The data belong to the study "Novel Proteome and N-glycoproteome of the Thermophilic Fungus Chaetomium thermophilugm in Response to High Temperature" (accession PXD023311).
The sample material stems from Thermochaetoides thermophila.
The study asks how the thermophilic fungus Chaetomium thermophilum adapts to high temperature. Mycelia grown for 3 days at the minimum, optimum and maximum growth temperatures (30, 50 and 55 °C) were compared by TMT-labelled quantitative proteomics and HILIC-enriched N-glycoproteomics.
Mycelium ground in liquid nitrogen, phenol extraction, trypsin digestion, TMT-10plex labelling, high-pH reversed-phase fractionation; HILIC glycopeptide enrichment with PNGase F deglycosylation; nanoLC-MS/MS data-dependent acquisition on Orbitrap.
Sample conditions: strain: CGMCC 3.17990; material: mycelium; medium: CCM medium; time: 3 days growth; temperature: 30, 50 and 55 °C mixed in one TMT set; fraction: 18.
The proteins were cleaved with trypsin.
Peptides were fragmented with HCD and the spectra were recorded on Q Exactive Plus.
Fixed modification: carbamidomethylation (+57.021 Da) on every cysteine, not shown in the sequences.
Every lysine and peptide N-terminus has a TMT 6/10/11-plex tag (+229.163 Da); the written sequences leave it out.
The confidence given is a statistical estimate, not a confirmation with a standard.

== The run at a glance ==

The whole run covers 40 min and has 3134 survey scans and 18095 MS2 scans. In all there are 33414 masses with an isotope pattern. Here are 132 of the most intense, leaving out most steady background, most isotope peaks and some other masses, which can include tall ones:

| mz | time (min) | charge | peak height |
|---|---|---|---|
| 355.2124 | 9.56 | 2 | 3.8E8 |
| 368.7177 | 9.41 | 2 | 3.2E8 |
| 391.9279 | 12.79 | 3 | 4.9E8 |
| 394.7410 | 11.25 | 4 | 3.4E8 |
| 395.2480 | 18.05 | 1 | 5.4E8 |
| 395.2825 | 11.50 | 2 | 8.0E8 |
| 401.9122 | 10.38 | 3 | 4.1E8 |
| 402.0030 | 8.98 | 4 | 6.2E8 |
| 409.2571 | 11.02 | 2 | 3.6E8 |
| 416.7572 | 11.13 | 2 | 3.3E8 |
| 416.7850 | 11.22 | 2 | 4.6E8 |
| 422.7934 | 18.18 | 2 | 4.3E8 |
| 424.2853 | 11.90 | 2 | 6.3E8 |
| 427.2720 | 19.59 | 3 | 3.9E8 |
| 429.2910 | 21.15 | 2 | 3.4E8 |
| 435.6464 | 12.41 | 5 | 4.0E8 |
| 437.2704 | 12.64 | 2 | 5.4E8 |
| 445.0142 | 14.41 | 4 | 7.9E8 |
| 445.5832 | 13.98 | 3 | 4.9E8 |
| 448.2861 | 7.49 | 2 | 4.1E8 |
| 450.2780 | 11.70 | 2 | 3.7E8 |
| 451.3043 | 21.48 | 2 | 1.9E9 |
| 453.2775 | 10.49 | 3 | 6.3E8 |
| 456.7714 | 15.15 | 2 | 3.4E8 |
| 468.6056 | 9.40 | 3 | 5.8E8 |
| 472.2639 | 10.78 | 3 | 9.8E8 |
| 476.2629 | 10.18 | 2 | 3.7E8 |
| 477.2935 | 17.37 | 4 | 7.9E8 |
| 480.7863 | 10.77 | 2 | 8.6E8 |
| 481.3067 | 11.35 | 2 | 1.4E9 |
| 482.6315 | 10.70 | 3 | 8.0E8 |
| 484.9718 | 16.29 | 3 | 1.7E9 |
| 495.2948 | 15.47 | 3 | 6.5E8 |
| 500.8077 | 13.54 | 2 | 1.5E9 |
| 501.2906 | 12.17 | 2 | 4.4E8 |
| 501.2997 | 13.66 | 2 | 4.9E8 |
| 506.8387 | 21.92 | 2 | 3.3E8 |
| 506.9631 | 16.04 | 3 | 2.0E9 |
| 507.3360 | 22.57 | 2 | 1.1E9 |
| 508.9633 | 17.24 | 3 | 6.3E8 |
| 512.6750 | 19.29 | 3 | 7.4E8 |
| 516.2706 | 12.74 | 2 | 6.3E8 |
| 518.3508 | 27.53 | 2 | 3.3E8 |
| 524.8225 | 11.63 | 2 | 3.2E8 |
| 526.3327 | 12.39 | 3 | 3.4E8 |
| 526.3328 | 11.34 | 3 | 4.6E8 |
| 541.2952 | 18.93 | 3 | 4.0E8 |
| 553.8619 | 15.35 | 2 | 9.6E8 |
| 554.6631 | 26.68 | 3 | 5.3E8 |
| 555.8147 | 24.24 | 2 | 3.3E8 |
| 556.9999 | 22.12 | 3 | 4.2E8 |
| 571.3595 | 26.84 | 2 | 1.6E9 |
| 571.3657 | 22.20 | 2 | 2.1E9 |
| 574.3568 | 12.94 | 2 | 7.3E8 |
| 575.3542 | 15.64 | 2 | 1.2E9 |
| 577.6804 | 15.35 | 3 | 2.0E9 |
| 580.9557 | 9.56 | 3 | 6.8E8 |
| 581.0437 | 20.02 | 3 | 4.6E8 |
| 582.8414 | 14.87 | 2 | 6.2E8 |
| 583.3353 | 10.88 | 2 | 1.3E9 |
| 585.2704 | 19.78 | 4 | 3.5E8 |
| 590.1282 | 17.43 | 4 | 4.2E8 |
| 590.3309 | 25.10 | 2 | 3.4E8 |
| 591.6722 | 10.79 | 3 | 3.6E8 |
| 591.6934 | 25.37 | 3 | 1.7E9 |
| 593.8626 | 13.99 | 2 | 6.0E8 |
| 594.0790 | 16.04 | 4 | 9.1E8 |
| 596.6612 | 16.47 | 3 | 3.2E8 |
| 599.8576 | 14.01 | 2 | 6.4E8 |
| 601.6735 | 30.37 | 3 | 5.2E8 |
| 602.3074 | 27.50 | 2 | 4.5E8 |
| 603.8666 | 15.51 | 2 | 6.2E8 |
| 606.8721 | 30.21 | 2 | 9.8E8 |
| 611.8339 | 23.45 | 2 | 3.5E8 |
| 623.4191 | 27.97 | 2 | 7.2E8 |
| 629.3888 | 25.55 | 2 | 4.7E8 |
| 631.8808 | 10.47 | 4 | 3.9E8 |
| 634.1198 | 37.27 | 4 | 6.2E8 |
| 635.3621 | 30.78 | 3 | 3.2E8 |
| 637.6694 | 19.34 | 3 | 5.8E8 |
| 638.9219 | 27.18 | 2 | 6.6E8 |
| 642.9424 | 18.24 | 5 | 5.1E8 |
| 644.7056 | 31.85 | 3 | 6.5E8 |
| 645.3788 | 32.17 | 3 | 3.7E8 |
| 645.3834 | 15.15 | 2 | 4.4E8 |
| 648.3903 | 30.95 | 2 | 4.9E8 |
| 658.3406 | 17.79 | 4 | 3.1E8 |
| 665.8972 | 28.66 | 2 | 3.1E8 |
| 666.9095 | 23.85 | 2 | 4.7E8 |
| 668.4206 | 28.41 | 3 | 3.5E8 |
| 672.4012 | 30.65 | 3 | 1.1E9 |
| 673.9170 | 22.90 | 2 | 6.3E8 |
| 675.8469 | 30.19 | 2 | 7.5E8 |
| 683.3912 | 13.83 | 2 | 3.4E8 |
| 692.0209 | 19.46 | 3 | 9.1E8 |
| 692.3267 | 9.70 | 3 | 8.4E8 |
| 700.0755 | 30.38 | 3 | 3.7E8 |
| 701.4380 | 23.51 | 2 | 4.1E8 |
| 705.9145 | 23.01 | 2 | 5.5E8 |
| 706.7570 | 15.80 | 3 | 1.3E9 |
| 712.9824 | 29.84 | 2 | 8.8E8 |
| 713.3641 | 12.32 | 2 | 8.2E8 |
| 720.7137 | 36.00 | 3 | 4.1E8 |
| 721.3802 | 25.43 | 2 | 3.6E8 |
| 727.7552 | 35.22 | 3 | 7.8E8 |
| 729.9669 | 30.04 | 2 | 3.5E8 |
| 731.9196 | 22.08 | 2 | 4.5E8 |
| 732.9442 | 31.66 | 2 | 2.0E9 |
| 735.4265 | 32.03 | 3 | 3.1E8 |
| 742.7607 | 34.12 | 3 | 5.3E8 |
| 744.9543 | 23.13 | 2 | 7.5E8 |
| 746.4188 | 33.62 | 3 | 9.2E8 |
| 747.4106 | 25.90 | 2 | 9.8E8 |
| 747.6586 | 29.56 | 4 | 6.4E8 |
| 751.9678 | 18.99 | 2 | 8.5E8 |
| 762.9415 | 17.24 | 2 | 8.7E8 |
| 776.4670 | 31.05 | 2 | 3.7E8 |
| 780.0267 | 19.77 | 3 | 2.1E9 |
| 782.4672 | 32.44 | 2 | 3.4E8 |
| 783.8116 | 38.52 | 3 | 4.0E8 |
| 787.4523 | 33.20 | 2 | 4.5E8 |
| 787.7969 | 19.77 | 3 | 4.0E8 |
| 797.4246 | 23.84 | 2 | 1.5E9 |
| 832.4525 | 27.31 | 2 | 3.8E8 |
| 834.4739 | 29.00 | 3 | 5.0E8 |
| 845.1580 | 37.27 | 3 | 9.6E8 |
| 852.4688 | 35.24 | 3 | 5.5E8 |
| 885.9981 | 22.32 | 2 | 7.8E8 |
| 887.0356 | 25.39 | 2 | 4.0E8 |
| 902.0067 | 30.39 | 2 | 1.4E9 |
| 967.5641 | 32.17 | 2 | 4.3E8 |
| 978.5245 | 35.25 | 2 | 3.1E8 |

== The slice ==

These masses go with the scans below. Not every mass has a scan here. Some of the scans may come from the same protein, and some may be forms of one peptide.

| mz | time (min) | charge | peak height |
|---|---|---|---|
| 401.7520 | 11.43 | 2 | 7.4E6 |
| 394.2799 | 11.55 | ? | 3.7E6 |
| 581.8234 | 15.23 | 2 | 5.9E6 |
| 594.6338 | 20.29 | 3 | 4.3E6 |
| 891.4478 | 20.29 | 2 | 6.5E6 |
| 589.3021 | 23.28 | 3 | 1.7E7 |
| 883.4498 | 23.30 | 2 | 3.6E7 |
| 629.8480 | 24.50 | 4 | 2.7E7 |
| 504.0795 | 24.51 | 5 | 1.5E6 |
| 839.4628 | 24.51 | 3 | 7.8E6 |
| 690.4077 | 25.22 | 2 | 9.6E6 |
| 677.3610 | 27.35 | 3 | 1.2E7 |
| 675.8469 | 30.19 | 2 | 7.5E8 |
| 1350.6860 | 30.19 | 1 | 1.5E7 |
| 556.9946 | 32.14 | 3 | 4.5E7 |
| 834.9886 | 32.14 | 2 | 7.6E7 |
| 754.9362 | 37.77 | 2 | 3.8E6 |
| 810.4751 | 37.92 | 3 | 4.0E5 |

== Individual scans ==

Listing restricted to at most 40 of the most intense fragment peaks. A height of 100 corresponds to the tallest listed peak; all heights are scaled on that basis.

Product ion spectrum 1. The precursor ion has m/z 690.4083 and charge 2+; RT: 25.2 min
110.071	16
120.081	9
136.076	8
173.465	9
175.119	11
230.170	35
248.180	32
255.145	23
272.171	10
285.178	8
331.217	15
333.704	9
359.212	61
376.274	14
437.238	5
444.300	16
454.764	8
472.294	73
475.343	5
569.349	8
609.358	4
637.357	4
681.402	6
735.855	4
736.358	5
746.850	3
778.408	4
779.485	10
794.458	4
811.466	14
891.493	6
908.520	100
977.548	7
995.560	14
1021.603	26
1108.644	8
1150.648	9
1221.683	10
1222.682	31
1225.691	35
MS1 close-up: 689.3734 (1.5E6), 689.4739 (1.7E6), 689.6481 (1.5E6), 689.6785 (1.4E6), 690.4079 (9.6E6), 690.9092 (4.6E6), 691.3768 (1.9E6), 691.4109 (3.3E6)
Interpreted peaks: 175.12 y1 +R, 272.17 y2 +P, 811.47 y7, 454.76 y8^2 +P, 1021.60 y9 +L, 359.21 b1 +E, 472.29 b2 +L, 569.35 b3 +P, 779.49 b5 +PL, 908.52 b6 +E, 995.56 b7 +S, 1108.64 b8 +L, 255.15 y2-17, 891.49 y8-17, 977.55 b7-18, 331.22 a1, 444.30 a2, 681.40 prec-18^2, 437.24 internal-PPLE, 637.36 internal-PPLESL, 230.17 tag ion
Best hit: ELPPLESLPR
ID confidence: 99%
Protein: Uncharacterized protein (CTHT_0000870, G0RYX0, Chaetomium thermophilum)

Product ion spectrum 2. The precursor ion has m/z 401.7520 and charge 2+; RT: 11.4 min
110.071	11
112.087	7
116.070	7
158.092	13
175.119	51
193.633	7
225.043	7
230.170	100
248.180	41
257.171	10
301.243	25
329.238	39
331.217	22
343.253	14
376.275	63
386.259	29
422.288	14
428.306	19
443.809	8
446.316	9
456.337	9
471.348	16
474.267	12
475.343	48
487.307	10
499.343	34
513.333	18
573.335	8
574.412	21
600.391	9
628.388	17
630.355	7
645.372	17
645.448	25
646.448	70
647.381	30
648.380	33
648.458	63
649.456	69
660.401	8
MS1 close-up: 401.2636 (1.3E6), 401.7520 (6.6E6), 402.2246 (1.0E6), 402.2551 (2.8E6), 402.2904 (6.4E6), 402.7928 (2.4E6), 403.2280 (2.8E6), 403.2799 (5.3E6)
Interpreted peaks: -
Best hit: unassigned

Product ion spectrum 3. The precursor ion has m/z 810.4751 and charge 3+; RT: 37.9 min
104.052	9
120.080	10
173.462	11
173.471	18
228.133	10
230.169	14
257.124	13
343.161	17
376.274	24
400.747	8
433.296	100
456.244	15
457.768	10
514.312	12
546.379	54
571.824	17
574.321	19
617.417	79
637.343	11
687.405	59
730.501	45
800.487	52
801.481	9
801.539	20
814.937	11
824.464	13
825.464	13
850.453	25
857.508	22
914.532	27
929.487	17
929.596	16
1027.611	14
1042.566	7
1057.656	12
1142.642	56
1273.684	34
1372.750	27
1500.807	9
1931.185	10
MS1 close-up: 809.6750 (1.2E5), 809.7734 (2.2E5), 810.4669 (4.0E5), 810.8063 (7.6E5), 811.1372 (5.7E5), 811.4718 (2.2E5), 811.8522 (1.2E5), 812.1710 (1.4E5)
Interpreted peaks: 376.27 y1 +K, 433.30 y2 +G, 546.38 y3 +L, 617.42 y4 +A, 730.50 y5 +I, 801.54 y6 +A, 929.60 y7 +Q, 1057.66 y8 +Q, 574.32 b3 +CAL, 687.41 b4 +I, 800.49 b5 +L, 857.51 b6 +G, 914.53 b7 +G, 1027.61 b8 +L, 1142.64 b9 +D, 1273.68 b10 +M, 1372.75 b11 +V, 1500.81 b12 +Q, 228.13 internal-VQ, 257.12 internal-QQ, 343.16 internal-GGLD, 104.05 imm(M), 230.17 tag ion
Best hit: CALILGGLDMVQQAIALGK
ID confidence: 90%
Protein: ATP-dependent rRNA helicase rrp3-like protein (CTHT_0035960, G0S731, Chaetomium thermophilum)

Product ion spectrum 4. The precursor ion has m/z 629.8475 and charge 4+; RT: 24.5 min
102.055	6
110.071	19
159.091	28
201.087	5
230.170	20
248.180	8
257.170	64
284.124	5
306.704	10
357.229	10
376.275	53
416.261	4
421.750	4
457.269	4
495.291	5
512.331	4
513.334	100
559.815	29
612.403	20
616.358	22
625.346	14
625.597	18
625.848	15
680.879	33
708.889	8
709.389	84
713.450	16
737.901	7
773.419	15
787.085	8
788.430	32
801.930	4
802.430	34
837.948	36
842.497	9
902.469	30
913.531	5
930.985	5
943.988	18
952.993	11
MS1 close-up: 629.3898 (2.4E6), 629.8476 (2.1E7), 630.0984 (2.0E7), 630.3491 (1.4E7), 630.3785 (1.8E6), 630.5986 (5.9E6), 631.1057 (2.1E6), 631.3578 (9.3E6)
Interpreted peaks: 376.28 y1 +K, 513.33 y2 +H, 257.17 y2^2, 612.40 y3 +V, 306.70 y3^2, 713.45 y4 +T, 357.23 y4^2, 842.50 y5 +E, 421.75 y5^2, 913.53 y6 +A, 457.27 y6^2, 495.29 b4^2, 559.82 b5^2 +E, 616.36 b6^2 +I, 680.88 b7^2 +E, 709.39 b8^2 +G, 802.43 b9^2 +W, 837.95 b10^2 +A, 902.47 b11^2 +E, 952.99 b12^2 +T, 943.99 b12-18^2, 625.35 prec-18^4, 625.60 prec-17^4, 201.09 internal-AE, 102.06 imm(E), 110.07 imm(H), 159.09 imm(W), 230.17 tag ion, 625.85 prec-17^4 M+1
Best hit: EKSWEIEGWAETVHK
ID confidence: 99%
Protein: NIPSNAP domain-containing protein (CTHT_0010700, G0S0N9, Chaetomium thermophilum)

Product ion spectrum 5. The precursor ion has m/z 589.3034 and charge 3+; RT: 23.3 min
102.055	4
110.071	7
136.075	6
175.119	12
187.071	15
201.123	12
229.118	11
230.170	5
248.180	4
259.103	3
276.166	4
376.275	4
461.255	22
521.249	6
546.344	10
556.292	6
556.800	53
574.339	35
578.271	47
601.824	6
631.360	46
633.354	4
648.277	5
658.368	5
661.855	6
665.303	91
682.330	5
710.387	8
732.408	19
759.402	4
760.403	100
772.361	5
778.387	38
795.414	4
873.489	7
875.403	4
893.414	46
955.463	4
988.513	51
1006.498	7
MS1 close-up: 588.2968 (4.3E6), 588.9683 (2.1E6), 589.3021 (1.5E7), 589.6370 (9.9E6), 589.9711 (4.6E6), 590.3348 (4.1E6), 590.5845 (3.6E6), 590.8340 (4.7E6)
Interpreted peaks: 175.12 y1 +R, 276.17 y2 +T, 521.25 y4 +NM, 578.27 y5 +G, 665.30 y6 +S, 778.39 y7 +L, 893.41 y8 +D, 1006.50 y9 +L, 461.26 b3 +GSS, 574.34 b4 +L, 631.36 b5 +G, 760.40 b6 +E, 873.49 b7 +L, 988.51 b8 +D, 648.28 y6-17, 875.40 y8-18, 546.34 a4, 732.41 a6, 187.07 internal-GE, 201.12 internal-SL, 229.12 internal-LD, 259.10 internal-SGN, 102.06 imm(E), 230.17 tag ion
Best hit: GSSLGELDLSGNMTR
ID confidence: 99%
Protein: F-actin-capping protein subunit beta (CTHT_0053450, G0SDY5, Chaetomium thermophilum)

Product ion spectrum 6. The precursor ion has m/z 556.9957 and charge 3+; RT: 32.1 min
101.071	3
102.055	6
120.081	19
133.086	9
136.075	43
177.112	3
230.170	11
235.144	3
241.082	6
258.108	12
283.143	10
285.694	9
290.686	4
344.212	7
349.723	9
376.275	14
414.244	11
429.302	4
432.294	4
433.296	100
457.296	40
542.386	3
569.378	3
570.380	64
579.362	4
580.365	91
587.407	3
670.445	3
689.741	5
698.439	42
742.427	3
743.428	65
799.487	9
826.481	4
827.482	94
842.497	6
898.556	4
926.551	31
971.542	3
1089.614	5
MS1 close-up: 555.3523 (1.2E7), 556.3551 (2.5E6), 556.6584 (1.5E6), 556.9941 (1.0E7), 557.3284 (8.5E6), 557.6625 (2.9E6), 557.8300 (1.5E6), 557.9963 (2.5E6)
Interpreted peaks: 376.28 y1 +K, 433.30 y2 +G, 580.37 y3 +F, 290.69 y3^2, 743.43 y4 +Y, 842.50 y5 +V, 971.54 y6 +E, 344.21 b1 +N, 457.30 b2 +L, 570.38 b3 +L, 698.44 b4 +Q, 827.48 b5 +E, 926.55 b6 +V, 1089.61 b7 +Y, 429.30 a2, 542.39 a3, 670.45 a4, 799.49 a5, 898.56 a6, 258.11 internal-QE, 101.07 imm(Q), 102.06 imm(E), 120.08 imm(F), 136.08 imm(Y), 230.17 tag ion
Best hit: NLLQEVYFGK
ID confidence: 99%
Protein: F-actin-capping protein subunit beta (CTHT_0053450, G0SDY5, Chaetomium thermophilum)

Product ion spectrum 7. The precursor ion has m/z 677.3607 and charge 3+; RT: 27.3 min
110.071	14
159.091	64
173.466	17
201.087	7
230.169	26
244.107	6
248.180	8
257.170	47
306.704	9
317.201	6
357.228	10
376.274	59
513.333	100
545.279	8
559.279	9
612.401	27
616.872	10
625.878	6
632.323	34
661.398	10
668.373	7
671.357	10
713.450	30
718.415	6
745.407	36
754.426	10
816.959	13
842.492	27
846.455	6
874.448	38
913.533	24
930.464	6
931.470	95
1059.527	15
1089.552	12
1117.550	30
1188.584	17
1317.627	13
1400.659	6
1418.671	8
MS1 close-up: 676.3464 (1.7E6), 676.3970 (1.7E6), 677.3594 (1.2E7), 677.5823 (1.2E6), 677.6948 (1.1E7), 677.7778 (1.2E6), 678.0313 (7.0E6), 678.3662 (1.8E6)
Against scan 4, this peptide measures about 486.30 Da lighter. The peaks in common include scan 4's y2, y2^2, y3, y3^2, y4, y4^2, y5 and y6.
Interpreted peaks: 376.27 y1 +K, 513.33 y2 +H, 257.17 y2^2, 612.40 y3 +V, 306.70 y3^2, 713.45 y4 +T, 357.23 y4^2, 842.49 y5 +E, 913.53 y6 +A, 317.20 b1 +S, 632.32 b3 +WE, 745.41 b4 +I, 874.45 b5 +E, 931.47 b6 +G, 1117.55 b7 +W, 1188.58 b8 +A, 1317.63 b9 +E, 1418.67 b10 +T, 1400.66 b10-18, 846.46 a5, 1089.55 a7, 671.36 prec-18^3, 201.09 internal-AE, 244.11 internal-GW, 110.07 imm(H), 159.09 imm(W), 230.17 tag ion
Best hit: SWEIEGWAETVHK
ID confidence: 99%
Protein: NIPSNAP domain-containing protein (CTHT_0010700, G0S0N9, Chaetomium thermophilum)

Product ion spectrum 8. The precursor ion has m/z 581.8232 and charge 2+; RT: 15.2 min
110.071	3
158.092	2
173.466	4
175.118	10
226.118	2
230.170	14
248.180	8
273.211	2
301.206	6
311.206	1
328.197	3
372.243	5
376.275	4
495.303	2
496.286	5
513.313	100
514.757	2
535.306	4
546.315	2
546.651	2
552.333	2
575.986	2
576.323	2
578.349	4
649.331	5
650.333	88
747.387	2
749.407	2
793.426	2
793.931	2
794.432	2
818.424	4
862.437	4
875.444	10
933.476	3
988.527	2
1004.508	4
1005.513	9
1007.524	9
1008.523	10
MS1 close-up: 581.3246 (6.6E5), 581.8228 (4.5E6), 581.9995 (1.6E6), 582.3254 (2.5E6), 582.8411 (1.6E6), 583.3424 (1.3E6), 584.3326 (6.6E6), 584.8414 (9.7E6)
Interpreted peaks: 175.12 y1 +R, 513.31 y5, 862.44 y8 +AYD, 301.21 b1 +A, 372.24 b2 +A, 535.31 b3 +Y, 650.33 b4 +D, 747.39 b5 +P, 818.42 b6 +A, 875.44 b7 +G, 988.53 b8 +I, 158.09 y1-17, 328.20 y3-17, 496.29 y5-17, 273.21 a1, 226.12 internal-PAG, 230.17 tag ion
Best hit: AAYDPAGIR
ID confidence: 99%
Protein: Uncharacterized protein (CTHT_0000870, G0RYX0, Chaetomium thermophilum)

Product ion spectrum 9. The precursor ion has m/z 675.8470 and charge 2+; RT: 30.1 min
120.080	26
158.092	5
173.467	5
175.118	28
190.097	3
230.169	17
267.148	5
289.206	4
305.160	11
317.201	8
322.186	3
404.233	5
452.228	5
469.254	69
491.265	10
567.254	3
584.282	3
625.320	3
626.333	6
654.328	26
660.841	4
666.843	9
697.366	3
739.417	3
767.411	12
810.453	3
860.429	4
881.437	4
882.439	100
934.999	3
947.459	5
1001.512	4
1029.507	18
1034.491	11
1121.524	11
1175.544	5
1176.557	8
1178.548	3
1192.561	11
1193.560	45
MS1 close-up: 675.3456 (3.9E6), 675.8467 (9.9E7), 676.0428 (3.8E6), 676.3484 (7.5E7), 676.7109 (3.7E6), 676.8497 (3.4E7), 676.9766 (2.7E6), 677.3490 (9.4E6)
Interpreted peaks: 175.12 y1 +R, 322.19 y2 +F, 469.25 y3 +F, 584.28 y4 +D, 697.37 y5 +L, 860.43 y6 +Y, 947.46 y7 +S, 1034.49 y8 +S, 317.20 b1 +S, 404.23 b2 +S, 491.27 b3 +S, 654.33 b4 +Y, 767.41 b5 +L, 882.44 b6 +D, 1029.51 b7 +F, 158.09 y1-17, 305.16 y2-17, 452.23 y3-17, 567.25 y4-17, 289.21 a1, 626.33 a4, 739.42 a5, 1001.51 a7, 666.84 prec-18^2, 120.08 imm(F), 230.17 tag ion
Best hit: SSSYLDFFR
ID confidence: 99%
Protein: Major facilitator superfamily (MFS) profile domain-containing protein (CTHT_0057310, G0SCI1, Chaetomium thermophilum)

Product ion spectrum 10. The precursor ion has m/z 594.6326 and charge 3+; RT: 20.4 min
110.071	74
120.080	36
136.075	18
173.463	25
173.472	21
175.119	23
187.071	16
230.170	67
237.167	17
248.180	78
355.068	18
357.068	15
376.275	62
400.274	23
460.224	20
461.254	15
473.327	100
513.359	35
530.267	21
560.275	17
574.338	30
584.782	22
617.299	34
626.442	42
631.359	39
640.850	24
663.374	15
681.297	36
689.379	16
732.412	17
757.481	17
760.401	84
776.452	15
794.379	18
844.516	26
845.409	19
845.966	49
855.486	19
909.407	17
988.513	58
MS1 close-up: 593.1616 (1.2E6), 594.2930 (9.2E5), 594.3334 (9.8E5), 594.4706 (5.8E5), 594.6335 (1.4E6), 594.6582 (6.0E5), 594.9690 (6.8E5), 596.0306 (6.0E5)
Relative to scan 5, the neutral mass is about 15.99 Da heavier. Recurring here: that scan's b3, b4, b5, b6, b8 and y1. Shifted by that mass: scan 5's y6 to 681.30, y7 to 794.38, y8 to 909.41.
Interpreted peaks: 175.12 y1 +R, 681.30 y6, 794.38 y7 +L, 909.41 y8 +D, 461.25 b3 +GSS, 574.34 b4 +L, 631.36 b5 +G, 760.40 b6 +E, 988.51 b8 +LD, 530.27 y5-64, 617.30 y6-64, 845.41 y8-64, 732.41 a6, 230.17 tag ion
Best hit: GSSLGELDLSGNM(ox)TR
ID confidence: 99%
Protein: F-actin-capping protein subunit beta (CTHT_0053450, G0SDY5, Chaetomium thermophilum)

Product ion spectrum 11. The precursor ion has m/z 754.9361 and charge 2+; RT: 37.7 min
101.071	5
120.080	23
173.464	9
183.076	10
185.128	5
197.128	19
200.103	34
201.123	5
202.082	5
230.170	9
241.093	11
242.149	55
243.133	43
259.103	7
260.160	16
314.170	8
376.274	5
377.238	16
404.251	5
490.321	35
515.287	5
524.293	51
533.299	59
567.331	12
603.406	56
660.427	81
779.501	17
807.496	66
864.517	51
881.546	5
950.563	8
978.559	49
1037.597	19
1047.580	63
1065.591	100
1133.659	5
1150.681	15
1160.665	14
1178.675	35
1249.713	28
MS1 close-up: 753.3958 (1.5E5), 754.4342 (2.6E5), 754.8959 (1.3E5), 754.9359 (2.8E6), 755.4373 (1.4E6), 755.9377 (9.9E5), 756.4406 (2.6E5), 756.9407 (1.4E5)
Interpreted peaks: 260.16 y2 +QI, 377.24 b1 +F, 490.32 b2 +L, 603.41 b3 +L, 660.43 b4 +G, 807.50 b5 +F, 864.52 b6 +G, 978.56 b7 +N, 1065.59 b8 +S, 1178.68 b9 +L, 1249.71 b10 +A, 242.15 y2-18, 243.13 y2-17, 314.17 y3-17, 1047.58 b8-18, 1160.67 b9-18, 779.50 a5, 950.56 a7, 1037.60 a8, 1150.68 a9, 185.13 internal-LA, 200.10 internal-AQ, 201.12 internal-SL, 202.08 internal-NS, 241.09 internal-GNS-18, 259.10 internal-GNS, 101.07 imm(Q), 120.08 imm(F), 230.17 tag ion
Best hit: FLLGFGNSLAQI
ID confidence: 99%
Protein: Major facilitator superfamily (MFS) profile domain-containing protein (CTHT_0057310, G0SCI1, Chaetomium thermophilum)

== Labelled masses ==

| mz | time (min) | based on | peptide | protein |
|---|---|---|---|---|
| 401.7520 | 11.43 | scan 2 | unlabelled | - |
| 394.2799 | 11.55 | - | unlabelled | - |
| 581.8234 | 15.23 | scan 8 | AAYDPAGIR | Uncharacterized protein (G0RYX0) |
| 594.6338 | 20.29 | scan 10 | GSSLGELDLSGNM(ox)TR | F-actin-capping protein subunit beta (G0SDY5) |
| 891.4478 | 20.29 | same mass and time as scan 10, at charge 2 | GSSLGELDLSGNM(ox)TR | F-actin-capping protein subunit beta (G0SDY5) |
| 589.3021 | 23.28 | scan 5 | GSSLGELDLSGNMTR | F-actin-capping protein subunit beta (G0SDY5) |
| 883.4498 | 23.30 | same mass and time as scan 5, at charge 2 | GSSLGELDLSGNMTR | F-actin-capping protein subunit beta (G0SDY5) |
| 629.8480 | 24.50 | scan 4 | EKSWEIEGWAETVHK | NIPSNAP domain-containing protein (G0S0N9) |
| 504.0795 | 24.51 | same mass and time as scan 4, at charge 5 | EKSWEIEGWAETVHK | NIPSNAP domain-containing protein (G0S0N9) |
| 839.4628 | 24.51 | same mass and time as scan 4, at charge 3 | EKSWEIEGWAETVHK | NIPSNAP domain-containing protein (G0S0N9) |
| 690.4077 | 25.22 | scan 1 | ELPPLESLPR | Uncharacterized protein (G0RYX0) |
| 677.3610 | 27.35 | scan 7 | SWEIEGWAETVHK | NIPSNAP domain-containing protein (G0S0N9) |
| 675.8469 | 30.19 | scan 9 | SSSYLDFFR | Major facilitator superfamily (MFS) profile domain-containing protein (G0SCI1) |
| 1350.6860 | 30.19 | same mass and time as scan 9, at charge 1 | SSSYLDFFR | Major facilitator superfamily (MFS) profile domain-containing protein (G0SCI1) |
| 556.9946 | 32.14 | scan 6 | NLLQEVYFGK | F-actin-capping protein subunit beta (G0SDY5) |
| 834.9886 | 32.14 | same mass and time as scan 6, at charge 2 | NLLQEVYFGK | F-actin-capping protein subunit beta (G0SDY5) |
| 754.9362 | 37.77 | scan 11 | FLLGFGNSLAQI | Major facilitator superfamily (MFS) profile domain-containing protein (G0SCI1) |
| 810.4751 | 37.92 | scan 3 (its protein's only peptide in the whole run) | CALILGGLDMVQQAIALGK | ATP-dependent rRNA helicase rrp3-like protein (G0S731) (rests on one peptide) |

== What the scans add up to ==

- Scans 1 and 8: 2 peptides of Uncharacterized protein (CTHT_0000870, G0RYX0, Chaetomium thermophilum). These scans cover residues 162-171 and 460-468 of its 1240 residues.
- Scans 4 and 7: 2 peptides of NIPSNAP domain-containing protein (CTHT_0010700, G0S0N9, Chaetomium thermophilum). These scans cover residues 319-333 of its 355 residues.
- Scans 5, 6 and 10: 2 peptides of F-actin-capping protein subunit beta (CTHT_0053450, G0SDY5, Chaetomium thermophilum). These scans cover residues 199-213 and 244-253 of its 286 residues.
- Scans 9 and 11: 2 peptides of Major facilitator superfamily (MFS) profile domain-containing protein (CTHT_0057310, G0SCI1, Chaetomium thermophilum). These scans cover residues 135-146 and 270-278 of its 512 residues.